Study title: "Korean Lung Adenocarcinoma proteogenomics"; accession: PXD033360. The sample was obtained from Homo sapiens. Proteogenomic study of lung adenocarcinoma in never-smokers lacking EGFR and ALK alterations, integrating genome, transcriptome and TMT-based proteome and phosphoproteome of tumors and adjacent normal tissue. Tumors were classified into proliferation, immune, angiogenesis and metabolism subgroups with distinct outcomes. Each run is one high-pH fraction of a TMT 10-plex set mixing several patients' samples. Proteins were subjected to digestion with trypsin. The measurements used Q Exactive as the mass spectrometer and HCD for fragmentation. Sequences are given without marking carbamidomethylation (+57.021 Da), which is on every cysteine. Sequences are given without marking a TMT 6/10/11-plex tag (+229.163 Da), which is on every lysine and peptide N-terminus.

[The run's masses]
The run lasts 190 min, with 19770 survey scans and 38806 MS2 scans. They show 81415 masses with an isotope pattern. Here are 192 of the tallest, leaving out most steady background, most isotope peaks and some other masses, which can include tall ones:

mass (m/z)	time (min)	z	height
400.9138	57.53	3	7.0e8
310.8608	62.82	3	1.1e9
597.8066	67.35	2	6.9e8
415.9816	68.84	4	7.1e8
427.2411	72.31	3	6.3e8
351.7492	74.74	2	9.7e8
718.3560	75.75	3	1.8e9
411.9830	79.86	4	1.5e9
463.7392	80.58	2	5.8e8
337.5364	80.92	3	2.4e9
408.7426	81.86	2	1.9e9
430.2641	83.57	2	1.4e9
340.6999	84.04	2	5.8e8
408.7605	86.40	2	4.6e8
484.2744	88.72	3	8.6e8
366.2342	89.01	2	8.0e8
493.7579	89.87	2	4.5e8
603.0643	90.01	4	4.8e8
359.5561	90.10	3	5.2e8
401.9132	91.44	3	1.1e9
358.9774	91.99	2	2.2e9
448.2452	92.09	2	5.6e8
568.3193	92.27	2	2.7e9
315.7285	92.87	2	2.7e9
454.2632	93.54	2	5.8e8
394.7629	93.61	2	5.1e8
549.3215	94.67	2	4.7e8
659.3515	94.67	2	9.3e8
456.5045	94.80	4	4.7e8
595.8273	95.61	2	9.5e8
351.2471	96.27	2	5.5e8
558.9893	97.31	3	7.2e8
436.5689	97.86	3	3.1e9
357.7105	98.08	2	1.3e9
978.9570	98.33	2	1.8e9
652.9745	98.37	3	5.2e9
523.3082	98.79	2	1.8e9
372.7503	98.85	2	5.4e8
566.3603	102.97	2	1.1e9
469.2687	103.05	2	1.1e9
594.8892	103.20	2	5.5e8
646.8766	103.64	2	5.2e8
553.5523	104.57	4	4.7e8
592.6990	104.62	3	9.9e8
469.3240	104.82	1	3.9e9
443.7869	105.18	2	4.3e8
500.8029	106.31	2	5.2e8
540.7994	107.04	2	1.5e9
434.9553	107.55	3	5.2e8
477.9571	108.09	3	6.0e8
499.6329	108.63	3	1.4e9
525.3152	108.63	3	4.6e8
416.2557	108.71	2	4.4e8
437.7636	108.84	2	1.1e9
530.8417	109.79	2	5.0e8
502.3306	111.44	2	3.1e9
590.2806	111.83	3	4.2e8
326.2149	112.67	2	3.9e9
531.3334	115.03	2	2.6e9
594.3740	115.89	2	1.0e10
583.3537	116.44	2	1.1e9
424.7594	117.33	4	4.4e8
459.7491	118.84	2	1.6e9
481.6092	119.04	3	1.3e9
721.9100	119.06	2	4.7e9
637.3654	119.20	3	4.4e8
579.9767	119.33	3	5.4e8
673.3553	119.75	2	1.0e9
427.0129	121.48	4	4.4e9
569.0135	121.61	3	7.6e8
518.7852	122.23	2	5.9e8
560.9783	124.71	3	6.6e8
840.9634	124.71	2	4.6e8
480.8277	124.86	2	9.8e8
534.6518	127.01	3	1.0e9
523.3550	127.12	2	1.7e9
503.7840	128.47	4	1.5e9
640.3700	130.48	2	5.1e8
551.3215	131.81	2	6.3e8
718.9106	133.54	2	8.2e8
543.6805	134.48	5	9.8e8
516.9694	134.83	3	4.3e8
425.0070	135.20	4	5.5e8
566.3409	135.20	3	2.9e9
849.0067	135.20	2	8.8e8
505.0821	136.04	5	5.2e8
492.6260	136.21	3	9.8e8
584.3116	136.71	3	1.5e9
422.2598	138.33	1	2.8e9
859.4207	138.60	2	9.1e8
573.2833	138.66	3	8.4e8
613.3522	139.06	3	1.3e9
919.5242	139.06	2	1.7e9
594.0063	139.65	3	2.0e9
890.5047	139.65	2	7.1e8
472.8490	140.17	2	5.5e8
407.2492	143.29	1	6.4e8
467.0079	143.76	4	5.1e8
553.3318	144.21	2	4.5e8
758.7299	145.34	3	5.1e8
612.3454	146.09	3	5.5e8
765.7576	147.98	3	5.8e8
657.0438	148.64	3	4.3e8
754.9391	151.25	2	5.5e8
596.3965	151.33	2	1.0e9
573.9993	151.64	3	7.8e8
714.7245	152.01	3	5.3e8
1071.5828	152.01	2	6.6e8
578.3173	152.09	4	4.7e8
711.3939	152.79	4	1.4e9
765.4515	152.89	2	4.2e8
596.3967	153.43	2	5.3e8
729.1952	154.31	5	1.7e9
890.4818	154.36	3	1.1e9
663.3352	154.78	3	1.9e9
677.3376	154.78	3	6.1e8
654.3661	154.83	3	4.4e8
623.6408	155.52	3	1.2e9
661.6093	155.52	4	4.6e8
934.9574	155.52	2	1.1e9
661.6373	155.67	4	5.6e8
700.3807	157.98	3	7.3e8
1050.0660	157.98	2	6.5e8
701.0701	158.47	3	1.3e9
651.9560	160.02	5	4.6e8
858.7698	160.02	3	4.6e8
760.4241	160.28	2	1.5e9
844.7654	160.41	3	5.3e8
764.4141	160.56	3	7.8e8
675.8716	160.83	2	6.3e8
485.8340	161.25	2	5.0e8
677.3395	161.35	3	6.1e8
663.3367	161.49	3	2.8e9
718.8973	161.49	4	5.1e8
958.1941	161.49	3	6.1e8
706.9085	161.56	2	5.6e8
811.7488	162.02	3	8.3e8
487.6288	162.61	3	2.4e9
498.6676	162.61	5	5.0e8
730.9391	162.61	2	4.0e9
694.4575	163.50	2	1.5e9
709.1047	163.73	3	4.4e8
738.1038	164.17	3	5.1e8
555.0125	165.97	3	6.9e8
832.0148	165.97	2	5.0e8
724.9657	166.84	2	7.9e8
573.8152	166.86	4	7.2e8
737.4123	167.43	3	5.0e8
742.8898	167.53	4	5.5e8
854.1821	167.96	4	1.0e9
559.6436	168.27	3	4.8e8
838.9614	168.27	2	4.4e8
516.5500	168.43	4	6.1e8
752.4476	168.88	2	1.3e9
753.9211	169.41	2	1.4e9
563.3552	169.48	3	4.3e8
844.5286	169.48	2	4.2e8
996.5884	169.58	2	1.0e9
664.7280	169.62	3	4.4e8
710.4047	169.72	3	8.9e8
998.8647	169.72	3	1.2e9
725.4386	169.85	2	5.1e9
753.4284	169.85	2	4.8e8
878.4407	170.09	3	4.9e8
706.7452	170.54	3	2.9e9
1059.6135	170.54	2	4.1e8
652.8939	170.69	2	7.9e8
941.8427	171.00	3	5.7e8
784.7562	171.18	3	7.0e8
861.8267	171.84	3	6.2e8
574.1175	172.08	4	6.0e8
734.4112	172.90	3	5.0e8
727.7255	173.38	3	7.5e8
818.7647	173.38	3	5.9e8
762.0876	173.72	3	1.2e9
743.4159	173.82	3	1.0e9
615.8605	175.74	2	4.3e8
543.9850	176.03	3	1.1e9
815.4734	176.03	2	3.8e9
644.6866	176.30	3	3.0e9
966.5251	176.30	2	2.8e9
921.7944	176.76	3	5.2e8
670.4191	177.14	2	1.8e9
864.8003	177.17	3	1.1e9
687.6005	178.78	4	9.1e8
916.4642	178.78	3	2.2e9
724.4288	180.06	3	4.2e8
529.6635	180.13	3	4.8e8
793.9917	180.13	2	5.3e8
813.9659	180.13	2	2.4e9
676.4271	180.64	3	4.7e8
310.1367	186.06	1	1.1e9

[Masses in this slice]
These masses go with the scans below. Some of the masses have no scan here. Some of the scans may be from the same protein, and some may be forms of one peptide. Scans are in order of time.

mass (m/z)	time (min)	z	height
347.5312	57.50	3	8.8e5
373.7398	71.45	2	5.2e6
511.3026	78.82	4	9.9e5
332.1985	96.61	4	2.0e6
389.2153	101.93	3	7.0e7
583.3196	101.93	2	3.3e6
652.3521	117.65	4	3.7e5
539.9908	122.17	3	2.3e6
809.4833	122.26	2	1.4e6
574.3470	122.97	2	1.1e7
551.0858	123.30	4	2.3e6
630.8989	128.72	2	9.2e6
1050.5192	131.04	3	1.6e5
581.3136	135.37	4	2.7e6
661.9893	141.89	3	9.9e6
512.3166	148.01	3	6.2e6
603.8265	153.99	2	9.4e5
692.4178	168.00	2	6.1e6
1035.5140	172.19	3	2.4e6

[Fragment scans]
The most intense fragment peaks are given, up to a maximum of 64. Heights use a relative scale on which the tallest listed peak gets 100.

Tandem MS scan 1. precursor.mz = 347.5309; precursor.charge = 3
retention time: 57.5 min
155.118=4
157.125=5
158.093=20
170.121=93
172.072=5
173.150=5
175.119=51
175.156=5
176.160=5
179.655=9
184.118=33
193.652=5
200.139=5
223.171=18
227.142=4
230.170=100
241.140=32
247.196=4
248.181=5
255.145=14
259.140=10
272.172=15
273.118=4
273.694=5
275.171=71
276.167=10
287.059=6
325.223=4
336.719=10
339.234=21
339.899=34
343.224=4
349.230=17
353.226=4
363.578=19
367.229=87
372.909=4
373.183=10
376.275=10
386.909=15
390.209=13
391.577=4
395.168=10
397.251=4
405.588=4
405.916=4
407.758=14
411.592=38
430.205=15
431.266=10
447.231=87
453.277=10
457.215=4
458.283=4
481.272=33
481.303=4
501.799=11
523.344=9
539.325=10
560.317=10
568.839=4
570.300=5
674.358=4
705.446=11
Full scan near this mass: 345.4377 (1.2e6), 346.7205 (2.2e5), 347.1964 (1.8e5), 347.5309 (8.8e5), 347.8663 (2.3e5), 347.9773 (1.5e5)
Sequence: HNLGNTR
P(correct): 99%
Runners-up: nothing close
Fragment ions: y1-NH3 = 158.093; GN internal = 172.072; y1 = 175.119; b1 2+ = 184.118; intact tag = 230.170; b2 2+ = 241.140; y2-NH3 = 259.140; GNT internal = 273.118; y2 = 276.167; a1 = 339.234; b1 = 367.229; y3-NH3 = 373.183; y3 = 390.209; y4-NH3 = 430.205; y4 = 447.231; a2 = 453.277; b2 = 481.272; y5 = 560.317; y6 = 674.358

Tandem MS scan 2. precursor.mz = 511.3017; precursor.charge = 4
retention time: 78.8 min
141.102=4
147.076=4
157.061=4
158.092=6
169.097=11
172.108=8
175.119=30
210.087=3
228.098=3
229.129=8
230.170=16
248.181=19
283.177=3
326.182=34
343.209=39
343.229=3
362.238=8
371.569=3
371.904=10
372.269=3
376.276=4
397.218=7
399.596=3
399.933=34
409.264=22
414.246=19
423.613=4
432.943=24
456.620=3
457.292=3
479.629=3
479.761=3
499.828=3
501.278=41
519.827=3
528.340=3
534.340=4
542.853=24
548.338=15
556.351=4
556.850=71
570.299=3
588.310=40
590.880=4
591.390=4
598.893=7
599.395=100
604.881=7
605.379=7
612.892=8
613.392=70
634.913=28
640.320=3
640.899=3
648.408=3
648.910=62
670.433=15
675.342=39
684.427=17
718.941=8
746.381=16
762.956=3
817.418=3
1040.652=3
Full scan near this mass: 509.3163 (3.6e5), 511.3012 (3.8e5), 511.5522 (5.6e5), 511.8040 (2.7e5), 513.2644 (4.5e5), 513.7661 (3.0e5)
Sequence: RKPASGGLAASSSAPAR
P(correct): 99%
Runners-up: nothing close
Fragment ions: PA-CO internal = 141.102; y1-NH3 = 158.092; PA internal = 169.097; y3 2+ = 172.108; y1 = 175.119; y2-NH3 = 229.129; intact tag = 230.170; y3-NH3 = 326.182; y3 = 343.209; b7 3+ = 371.569; b2 2+ = 372.269; y4-NH3 = 397.218; b8 3+ = 409.264; y4 = 414.246; b9 3+ = 432.943; b10 3+ = 456.620; b5 2+ = 499.828; y5 = 501.278; b6-NH3 2+ = 519.827; b6 2+ = 528.340; b7-NH3 2+ = 548.338; b7 2+ = 556.850; y6-H2O = 570.299; y6 = 588.310; b8-NH3 2+ = 604.881; b8-NH3 2+ M+1 = 605.379; b8 2+ = 613.392; b9 2+ = 648.910; y7 = 675.342; b10 2+ = 684.427; b11-H2O 2+ = 718.941; y8 = 746.381; y9 = 817.418

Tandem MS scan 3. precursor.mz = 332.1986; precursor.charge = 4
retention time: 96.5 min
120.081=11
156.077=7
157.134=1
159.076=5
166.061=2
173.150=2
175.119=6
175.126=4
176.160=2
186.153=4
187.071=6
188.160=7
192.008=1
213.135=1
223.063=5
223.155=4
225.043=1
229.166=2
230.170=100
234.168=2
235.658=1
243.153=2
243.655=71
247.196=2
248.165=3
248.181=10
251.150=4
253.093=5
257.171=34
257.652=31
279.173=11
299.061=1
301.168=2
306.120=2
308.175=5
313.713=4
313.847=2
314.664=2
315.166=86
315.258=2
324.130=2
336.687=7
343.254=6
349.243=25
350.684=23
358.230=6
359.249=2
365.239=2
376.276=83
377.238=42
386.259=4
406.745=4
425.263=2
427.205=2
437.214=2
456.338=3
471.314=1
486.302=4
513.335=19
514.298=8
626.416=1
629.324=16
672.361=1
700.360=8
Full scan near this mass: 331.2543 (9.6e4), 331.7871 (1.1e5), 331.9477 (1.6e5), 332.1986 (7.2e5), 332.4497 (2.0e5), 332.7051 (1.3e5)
Sequence: FHDALHK
P(correct): 99%
Runners-up: nothing close
Fragment ions: imm F = 120.081; DA-CO internal = 159.076; y4 4+ = 175.119; DA internal = 187.071; LH-CO internal = 223.155; intact tag = 230.170; LH internal = 251.150; HD internal = 253.093; y2 2+ = 257.171; b2 2+ = 257.652; y3 2+ = 313.713; b3 2+ = 315.166; HDA internal = 324.130; a1 = 349.243; b4 2+ = 350.684; y1-NH3 = 359.249; y1 = 376.276; b1 = 377.238; y5 2+ = 406.745; HDAL internal = 437.214; a2 = 486.302; y2 = 513.335; b2 = 514.298; y3 = 626.416; b3 = 629.324; b4 = 700.360

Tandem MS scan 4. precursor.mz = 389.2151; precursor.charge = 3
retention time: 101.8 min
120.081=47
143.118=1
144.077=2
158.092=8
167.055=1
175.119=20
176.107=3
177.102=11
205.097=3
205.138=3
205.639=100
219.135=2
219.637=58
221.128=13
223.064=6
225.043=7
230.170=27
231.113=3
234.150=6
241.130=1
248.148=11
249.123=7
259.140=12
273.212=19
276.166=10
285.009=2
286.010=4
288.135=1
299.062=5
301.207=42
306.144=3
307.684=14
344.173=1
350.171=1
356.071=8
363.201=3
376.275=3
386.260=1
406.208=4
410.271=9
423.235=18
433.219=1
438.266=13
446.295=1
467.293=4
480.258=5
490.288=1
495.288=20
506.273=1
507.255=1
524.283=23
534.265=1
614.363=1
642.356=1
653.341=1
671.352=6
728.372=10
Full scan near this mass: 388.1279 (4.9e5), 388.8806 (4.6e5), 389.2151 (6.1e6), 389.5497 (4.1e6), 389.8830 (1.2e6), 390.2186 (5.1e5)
Sequence: AHGFTFTR
P(correct): 99%
Runners-up: nothing close
Fragment ions: imm F = 120.081; y1-NH3 = 158.092; y1 = 175.119; GF-CO internal = 177.102; GF internal = 205.097; b2 2+ = 219.637; FT-CO internal = 221.128; intact tag = 230.170; FT-H2O internal = 231.113; b3 2+ = 248.148; FT internal = 249.123; y2-NH3 = 259.140; a1 = 273.212; y2 = 276.166; GFT-H2O internal = 288.135; b1 = 301.207; GFT internal = 306.144; TFT internal = 350.171; b5-H2O 2+ = 363.201; y3-NH3 = 406.208; a2 = 410.271; y3 = 423.235; y7 2+ = 433.219; b2 = 438.266; a3 = 467.293; b3 = 495.288; y4-H2O = 506.273; y4-NH3 = 507.255; y4 = 524.283; a4 = 614.363; b4 = 642.356; y5-H2O = 653.341; y5 = 671.352; y6 = 728.372

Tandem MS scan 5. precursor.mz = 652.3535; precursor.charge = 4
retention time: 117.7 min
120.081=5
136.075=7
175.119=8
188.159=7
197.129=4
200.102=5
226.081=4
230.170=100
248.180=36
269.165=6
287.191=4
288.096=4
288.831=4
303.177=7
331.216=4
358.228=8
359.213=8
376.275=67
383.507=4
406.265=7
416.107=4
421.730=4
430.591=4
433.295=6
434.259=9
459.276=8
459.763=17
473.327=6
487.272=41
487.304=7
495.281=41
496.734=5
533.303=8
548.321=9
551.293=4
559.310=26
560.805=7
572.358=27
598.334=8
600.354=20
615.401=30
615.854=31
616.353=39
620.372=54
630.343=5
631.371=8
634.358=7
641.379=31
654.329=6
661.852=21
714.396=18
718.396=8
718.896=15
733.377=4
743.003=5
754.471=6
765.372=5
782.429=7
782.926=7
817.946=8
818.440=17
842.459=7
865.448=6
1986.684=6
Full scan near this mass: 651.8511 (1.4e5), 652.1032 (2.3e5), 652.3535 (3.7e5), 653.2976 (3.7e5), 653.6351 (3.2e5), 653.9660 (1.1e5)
Sequence: EQINQQAQLQEFGQSNRK via the M+2 peak
P(correct): 98%
Runners-up: nothing close
Fragment ions: imm F = 120.081; intact tag = 230.170; a1 = 331.216; y4-H2O 2+ = 358.228; b1 = 359.213; y1 = 376.275; a2 = 459.276; y6 2+ = 459.763; b2 = 487.272; y7 2+ = 533.303; a3 = 572.358; b3 = 600.354; y9 2+ = 661.852; b4 = 714.396; y10 2+ = 718.396; y10 2+ M+1 = 718.896; y11 2+ = 782.429; y11 2+ M+1 = 782.926; y12 2+ = 817.946; y12 2+ M+1 = 818.440; b5 = 842.459

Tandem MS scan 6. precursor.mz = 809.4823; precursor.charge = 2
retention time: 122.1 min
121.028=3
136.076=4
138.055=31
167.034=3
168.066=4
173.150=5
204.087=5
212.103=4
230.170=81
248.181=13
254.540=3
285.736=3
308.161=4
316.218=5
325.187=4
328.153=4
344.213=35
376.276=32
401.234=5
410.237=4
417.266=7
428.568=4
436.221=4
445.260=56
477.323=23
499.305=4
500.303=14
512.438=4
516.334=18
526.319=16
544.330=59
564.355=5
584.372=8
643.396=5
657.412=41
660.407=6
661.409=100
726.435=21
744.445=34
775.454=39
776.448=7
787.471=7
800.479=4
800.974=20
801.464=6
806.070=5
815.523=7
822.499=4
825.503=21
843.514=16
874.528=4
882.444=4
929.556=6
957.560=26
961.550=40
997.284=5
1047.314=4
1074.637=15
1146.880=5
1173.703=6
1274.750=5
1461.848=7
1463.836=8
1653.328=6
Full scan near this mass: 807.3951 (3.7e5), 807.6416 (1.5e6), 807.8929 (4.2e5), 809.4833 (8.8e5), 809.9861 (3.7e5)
Sequence: NTVISVNPSTK
P(correct): 99%
Runners-up: nothing close
Fragment ions: NP internal = 212.103; intact tag = 230.170; a1 = 316.218; b1 = 344.213; y1 = 376.276; a2 = 417.266; b2 = 445.260; y2 = 477.323; a3 = 516.334; b3-H2O = 526.319; b3 = 544.330; y3 = 564.355; y4-H2O = 643.396; b4 = 657.412; y4 = 661.409; b5-H2O = 726.435; b5 = 744.445; y5 = 775.454; p-H2O 2+ = 800.479; p-NH3 2+ = 800.974; a6 = 815.523; b6-H2O = 825.503; b6 = 843.514; a7 = 929.556; b7 = 957.560; y7 = 961.550; y8 = 1074.637; y9 = 1173.703; y10 = 1274.750

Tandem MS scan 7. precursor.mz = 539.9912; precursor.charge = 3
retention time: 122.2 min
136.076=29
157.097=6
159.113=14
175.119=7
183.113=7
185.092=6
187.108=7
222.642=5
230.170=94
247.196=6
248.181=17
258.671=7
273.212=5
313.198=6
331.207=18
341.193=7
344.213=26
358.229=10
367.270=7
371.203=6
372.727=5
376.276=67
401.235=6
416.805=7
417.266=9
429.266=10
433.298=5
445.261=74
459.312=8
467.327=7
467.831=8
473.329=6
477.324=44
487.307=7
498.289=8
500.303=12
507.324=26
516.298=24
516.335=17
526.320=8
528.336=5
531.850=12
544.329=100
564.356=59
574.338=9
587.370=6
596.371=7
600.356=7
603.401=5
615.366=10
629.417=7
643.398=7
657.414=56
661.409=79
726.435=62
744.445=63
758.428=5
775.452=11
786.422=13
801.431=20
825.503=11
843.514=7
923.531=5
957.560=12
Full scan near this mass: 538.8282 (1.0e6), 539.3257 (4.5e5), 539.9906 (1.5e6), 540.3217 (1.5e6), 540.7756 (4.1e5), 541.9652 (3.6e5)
The same neutral mass as scan 6, at another charge and at about the same time. Shared peaks include that scan's b5, b6, b7, y1, y2, y3, y4 and y5.
Sequence: NTVISVNPSTK
P(correct): 99%
Runners-up: nothing close
Fragment ions: PS-CO internal = 157.097; SV-CO internal = 159.113; PS internal = 185.092; SV internal = 187.108; intact tag = 230.170; y4 2+ = 331.207; b1 = 344.213; y1 = 376.276; a2 = 417.266; b2 = 445.261; y2-H2O = 459.312; y2 = 477.324; a3 = 516.335; b3-H2O = 526.320; b3 = 544.329; y3 = 564.356; a4 = 629.417; y4-H2O = 643.398; b4 = 657.414; y4 = 661.409; b5-H2O = 726.435; b5 = 744.445; y5-NH3 = 758.428; y5 = 775.452; b6-H2O = 825.503; b6 = 843.514; b7 = 957.560

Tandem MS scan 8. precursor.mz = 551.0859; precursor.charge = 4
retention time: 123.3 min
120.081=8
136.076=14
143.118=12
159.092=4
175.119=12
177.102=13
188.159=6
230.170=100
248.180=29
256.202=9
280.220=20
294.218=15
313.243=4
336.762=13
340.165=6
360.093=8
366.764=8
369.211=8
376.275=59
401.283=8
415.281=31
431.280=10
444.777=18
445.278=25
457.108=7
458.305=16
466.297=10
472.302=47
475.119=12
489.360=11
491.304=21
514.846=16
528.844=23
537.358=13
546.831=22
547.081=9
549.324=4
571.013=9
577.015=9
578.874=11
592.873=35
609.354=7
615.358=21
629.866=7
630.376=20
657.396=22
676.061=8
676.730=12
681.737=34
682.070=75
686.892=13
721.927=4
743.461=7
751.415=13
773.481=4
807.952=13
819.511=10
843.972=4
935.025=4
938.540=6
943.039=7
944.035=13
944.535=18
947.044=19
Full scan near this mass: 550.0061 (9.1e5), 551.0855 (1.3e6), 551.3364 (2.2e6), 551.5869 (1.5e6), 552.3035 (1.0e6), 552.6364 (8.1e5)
Sequence: KIENLQEQLRDK
P(correct): 99%
Runners-up: nothing close
Fragment ions: intact tag = 230.170; b1 2+ = 294.218; y1 = 376.275; b3 2+ = 415.281; y5 2+ = 444.777; b4 2+ = 472.302; y2 = 491.304; b5 2+ = 528.844; p-NH3 4+ = 546.831; p-NH3 4+ M+1 = 547.081; b10 3+ = 571.013; b6 2+ = 592.873; b11 3+ = 609.354; y8 2+ = 629.866; y3-NH3 = 630.376; b7 2+ = 657.396; y9 2+ = 686.892; y4-NH3 = 743.461; y10 2+ = 751.415; y11 2+ = 807.952

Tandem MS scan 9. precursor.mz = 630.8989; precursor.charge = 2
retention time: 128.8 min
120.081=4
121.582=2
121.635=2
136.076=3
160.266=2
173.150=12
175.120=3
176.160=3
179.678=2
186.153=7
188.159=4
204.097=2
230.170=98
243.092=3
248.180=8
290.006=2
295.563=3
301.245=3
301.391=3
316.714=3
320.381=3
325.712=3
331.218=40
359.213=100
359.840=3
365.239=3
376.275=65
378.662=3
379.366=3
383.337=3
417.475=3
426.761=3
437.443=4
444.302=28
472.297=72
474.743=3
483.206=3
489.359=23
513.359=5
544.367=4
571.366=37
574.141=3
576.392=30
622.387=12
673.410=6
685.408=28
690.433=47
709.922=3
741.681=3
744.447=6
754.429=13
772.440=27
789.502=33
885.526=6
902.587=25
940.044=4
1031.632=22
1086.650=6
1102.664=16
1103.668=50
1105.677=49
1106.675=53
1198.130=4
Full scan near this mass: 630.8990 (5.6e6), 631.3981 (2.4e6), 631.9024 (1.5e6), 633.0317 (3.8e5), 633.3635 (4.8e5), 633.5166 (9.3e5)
Sequence: EIVNSLK
P(correct): 99%
Runners-up: nothing close
Fragment ions: intact tag = 230.170; a1 = 331.218; b1 = 359.213; y1 = 376.275; a2 = 444.302; b2 = 472.297; y2 = 489.359; b3 = 571.366; y3 = 576.392; p-NH3 2+ = 622.387; y4-NH3 = 673.410; b4 = 685.408; y4 = 690.433; a5 = 744.447; b5-H2O = 754.429; b5 = 772.440; y5 = 789.502; b6 = 885.526; y6 = 902.587

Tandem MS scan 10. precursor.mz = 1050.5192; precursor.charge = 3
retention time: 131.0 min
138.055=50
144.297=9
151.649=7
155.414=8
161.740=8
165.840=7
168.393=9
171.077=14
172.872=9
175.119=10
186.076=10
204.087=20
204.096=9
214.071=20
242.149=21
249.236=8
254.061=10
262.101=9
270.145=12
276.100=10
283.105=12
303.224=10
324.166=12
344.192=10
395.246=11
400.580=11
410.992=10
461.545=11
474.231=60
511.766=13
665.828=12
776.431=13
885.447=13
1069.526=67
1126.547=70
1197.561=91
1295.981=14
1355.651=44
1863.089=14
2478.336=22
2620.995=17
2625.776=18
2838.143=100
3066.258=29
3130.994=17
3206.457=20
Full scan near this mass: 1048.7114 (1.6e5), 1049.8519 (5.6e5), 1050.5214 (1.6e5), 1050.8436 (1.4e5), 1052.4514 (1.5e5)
Sequence: no confident match

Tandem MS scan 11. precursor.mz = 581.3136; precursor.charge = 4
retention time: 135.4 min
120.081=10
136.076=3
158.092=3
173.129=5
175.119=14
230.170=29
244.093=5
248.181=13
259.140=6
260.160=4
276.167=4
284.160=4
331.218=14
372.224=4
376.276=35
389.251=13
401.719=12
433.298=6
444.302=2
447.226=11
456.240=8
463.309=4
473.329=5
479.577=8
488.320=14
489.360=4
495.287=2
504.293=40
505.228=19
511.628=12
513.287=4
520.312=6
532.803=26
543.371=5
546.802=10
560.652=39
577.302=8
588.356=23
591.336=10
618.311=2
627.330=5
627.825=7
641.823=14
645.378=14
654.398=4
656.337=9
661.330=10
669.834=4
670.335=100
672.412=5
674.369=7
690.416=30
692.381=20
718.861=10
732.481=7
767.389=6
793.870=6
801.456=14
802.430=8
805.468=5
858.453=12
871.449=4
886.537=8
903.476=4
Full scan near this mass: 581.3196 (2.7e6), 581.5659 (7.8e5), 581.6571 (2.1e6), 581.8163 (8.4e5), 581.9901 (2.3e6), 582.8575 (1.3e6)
Sequence: CDLHRLEEGPPVTTVLTR
P(correct): 99%
Runners-up: nothing close
Fragment ions: y1-NH3 = 158.092; y1 = 175.119; intact tag = 230.170; y2-NH3 = 259.140; y2 = 276.167; y3-NH3 = 372.224; y3 = 389.251; b9 3+ = 447.226; b5 2+ = 456.240; b10 3+ = 479.577; y4 = 488.320; b2 = 505.228; b7 2+ = 577.302; b3 = 618.311; b8 2+ = 641.823; b9-H2O 2+ = 661.330; b9 2+ = 670.335; y6 = 690.416; b10 2+ = 718.861; b11 2+ = 767.389; y8 = 886.537

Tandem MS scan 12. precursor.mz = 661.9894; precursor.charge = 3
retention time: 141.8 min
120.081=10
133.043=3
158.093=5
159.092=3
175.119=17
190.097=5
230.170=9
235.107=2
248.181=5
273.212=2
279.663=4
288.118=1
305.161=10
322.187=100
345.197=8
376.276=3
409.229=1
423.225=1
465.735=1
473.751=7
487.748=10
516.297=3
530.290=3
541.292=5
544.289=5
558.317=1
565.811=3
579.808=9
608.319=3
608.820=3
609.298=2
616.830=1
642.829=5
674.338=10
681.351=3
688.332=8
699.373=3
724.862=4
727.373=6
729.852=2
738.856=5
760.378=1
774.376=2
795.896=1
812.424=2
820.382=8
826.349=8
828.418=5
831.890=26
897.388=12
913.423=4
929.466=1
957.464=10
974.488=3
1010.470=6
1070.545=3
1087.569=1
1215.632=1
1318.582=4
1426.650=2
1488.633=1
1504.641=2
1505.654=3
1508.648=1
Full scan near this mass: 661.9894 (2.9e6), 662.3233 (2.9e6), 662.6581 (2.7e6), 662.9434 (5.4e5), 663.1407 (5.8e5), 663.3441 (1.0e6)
Sequence: DGRWTELAGCTADFR
P(correct): 99%
Runners-up: nothing close
Fragment ions: imm F = 120.081; imm C(cam) = 133.043; y1-NH3 = 158.093; imm W = 159.092; y1 = 175.119; intact tag = 230.170; b3 2+ = 279.663; TAD internal = 288.118; y2-NH3 = 305.161; y2 = 322.187; b1 = 345.197; b5 2+ = 423.225; b6 2+ = 487.748; b3-NH3 = 541.292; b7 2+ = 544.289; b3 = 558.317; b8 2+ = 579.808; b9 2+ = 608.319; b9 2+ M+1 = 608.820; y5 = 609.298; b10 2+ = 688.332; b4-NH3 = 727.373; b11-H2O 2+ = 729.852; b11 2+ = 738.856; b12 2+ = 774.376; y14 2+ = 820.382; y7 = 826.349; b5-NH3 = 828.418; b13 2+ = 831.890; y8 = 897.388; b6-NH3 = 957.464; b6 = 974.488; y9 = 1010.470; b7-NH3 = 1070.545; b7 = 1087.569; b9 = 1215.632; y12 = 1426.650

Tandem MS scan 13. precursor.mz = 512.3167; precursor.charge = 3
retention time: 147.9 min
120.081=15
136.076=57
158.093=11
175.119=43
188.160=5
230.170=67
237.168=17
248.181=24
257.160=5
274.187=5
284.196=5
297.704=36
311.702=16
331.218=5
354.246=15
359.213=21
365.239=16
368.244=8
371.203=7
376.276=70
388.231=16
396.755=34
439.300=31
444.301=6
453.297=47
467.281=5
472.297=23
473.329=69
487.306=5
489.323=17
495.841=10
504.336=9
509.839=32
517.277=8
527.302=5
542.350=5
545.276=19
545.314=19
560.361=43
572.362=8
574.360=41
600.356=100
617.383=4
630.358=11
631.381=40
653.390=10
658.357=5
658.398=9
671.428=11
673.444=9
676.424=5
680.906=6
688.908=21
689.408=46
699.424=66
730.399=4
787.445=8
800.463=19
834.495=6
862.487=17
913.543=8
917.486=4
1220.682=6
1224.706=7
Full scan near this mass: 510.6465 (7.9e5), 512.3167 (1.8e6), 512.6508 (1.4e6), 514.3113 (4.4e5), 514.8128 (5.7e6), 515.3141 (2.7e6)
Sequence: ELQVYISPK
P(correct): 90%
Runners-up: nothing close
Fragment ions: imm Y = 136.076; intact tag = 230.170; y2 2+ = 237.168; a1 = 331.218; b1 = 359.213; y1 = 376.276; a2 = 444.301; b2 = 472.297; y2 = 473.329; y3-H2O = 542.350; y3 = 560.361; a3 = 572.362; b3 = 600.356; a4 = 671.428; y4 = 673.444; b4 = 699.424; a5 = 834.495; b5 = 862.487

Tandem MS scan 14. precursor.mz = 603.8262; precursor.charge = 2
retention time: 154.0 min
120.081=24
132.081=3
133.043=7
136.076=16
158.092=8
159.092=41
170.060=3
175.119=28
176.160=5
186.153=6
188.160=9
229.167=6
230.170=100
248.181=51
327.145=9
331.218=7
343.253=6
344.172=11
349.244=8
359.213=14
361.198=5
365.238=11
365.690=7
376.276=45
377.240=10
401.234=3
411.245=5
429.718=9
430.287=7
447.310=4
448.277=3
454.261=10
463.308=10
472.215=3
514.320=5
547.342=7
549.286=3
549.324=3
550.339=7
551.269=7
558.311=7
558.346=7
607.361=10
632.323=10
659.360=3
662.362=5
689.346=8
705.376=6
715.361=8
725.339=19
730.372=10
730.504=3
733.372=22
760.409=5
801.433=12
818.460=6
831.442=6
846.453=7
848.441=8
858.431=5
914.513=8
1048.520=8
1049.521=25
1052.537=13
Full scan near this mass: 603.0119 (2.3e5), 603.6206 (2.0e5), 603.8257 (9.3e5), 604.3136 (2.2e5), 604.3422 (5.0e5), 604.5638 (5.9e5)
Sequence: EWSTIWR
P(correct): 99%
Runners-up: nothing close
Fragment ions: y1-NH3 = 158.092; imm W = 159.092; y1 = 175.119; intact tag = 230.170; a1 = 331.218; y2-NH3 = 344.172; b1 = 359.213; y2 = 361.198; b3 = 632.323; y5 = 662.362; a4 = 705.376; b4-H2O = 715.361; b4 = 733.372; a5 = 818.460; b5 = 846.453; y6 = 848.441

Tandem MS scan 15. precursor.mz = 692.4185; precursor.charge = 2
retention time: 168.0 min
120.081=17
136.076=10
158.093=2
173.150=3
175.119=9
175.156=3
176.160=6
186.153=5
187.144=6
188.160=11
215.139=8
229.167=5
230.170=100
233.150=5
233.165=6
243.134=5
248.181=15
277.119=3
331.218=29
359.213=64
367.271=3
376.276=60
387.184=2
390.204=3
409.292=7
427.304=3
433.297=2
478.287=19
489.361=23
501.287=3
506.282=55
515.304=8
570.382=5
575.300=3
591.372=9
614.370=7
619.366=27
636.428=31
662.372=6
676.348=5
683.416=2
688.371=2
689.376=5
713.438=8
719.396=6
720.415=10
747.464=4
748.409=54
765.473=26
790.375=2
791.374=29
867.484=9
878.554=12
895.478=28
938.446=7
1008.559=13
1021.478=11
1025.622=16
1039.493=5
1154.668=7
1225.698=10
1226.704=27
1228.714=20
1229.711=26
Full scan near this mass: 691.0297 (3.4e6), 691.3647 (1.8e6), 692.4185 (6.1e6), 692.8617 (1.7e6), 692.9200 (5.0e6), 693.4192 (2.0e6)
Sequence: EFIEFLK
P(correct): 99%
Runners-up: nothing close
Fragment ions: imm F = 120.081; IE-CO internal = 215.139; intact tag = 230.170; IE internal = 243.134; EF internal = 277.119; a1 = 331.218; b1 = 359.213; y1 = 376.276; FIE internal = 390.204; a2 = 478.287; y2 = 489.361; b2 = 506.282; a3 = 591.372; b3 = 619.366; y3 = 636.428; p-H2O 2+ = 683.416; a4 = 720.415; y4-H2O = 747.464; b4 = 748.409; y4 = 765.473; a5 = 867.484; y5 = 878.554; b5 = 895.478; b6 = 1008.559; y6 = 1025.622

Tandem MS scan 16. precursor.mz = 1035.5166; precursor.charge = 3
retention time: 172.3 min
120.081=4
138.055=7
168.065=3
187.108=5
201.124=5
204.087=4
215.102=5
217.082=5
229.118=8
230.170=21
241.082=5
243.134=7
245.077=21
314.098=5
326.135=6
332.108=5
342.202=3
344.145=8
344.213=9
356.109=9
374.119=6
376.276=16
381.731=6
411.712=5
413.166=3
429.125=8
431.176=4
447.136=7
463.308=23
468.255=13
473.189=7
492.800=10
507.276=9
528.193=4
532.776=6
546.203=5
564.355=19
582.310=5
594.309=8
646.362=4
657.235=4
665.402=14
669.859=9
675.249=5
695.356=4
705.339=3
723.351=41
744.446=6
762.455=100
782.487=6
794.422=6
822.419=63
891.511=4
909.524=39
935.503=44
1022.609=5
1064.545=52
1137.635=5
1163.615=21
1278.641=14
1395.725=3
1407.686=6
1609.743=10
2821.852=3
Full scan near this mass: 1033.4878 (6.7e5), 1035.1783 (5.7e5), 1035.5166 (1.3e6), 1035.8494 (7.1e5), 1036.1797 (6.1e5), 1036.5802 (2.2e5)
Sequence: NYSEVIEVDESDVEEDIFPTTSK via the M+1 peak
P(correct): 99%
Runners-up: nothing close
Fragment ions: imm F = 120.081; VD-CO internal = 187.108; EV-CO internal = 201.124; VD internal = 215.102; SE internal = 217.082; EV internal = 229.118; intact tag = 230.170; IE internal = 243.134; DE internal = 245.077; DES-H2O internal = 314.098; EVD-H2O internal = 326.135; DES internal = 332.108; EVI internal = 342.202; EVD internal = 344.145; b1 = 344.213; EED-H2O internal = 356.109; EED internal = 374.119; y1 = 376.276; y5 2+ = 381.731; VDES internal = 431.176; DESD internal = 447.136; y2 = 463.308; EVDE internal = 473.189; b2 = 507.276; y3 = 564.355; b3 = 594.309; y4 = 665.402; a4 = 695.356; b4-H2O = 705.339; b4 = 723.351; y5-H2O = 744.446; y5 = 762.455; a5 = 794.422; b5 = 822.419; y6-H2O = 891.511; y6 = 909.524; b6 = 935.503; y7 = 1022.609; b7 = 1064.545; y8 = 1137.635; b8 = 1163.615; b9 = 1278.641; y10 = 1395.725; b10 = 1407.686; b12 = 1609.743

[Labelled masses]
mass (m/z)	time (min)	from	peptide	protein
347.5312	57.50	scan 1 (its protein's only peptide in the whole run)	HNLGNTR	MLF1 (rests on one peptide)
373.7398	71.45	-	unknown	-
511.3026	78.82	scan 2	RKPASGGLAASSSAPAR	MSH3
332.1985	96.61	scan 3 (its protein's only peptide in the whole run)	FHDALHK	LIG4 (rests on one peptide)
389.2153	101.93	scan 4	AHGFTFTR	PDHA1
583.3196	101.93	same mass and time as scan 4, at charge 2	AHGFTFTR	PDHA1
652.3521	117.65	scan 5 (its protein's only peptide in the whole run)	EQINQQAQLQEFGQSNRK via the M+2 peak	USP34 (rests on one peptide)
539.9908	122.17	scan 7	NTVISVNPSTK	VCAM1
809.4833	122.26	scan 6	NTVISVNPSTK	VCAM1
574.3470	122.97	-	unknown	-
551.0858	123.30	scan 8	KIENLQEQLRDK	ERC1 (or a close relative)
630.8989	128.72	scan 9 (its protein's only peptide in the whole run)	EIVNSLK	FGL2 (rests on one peptide)
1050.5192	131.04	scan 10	unknown	-
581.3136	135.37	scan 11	CDLHRLEEGPPVTTVLTR	PDHA1
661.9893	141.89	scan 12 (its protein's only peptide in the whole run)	DGRWTELAGCTADFR	LMAN2 (rests on one peptide)
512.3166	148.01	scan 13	ELQVYISPK	VCAM1
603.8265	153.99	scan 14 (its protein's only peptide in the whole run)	EWSTIWR	DOCK1 (rests on one peptide)
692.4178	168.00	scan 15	EFIEFLK	RABGEF1
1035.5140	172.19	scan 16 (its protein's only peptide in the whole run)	NYSEVIEVDESDVEEDIFPTTSK via the M+1 peak	MRE11 (rests on one peptide)

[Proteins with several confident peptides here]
- Scans 4 and 11: 2 peptides of Pyruvate dehydrogenase E1 component subunit alpha, somatic form, mitochondrial (PDHA1, P08559). These scans cover residues 41-58 and 120-127 of its 390 residues.
- Scans 6, 7 and 13: 2 peptides of Vascular cell adhesion protein 1 (VCAM1, P19320). These scans cover residues 216-235 of its 739 residues.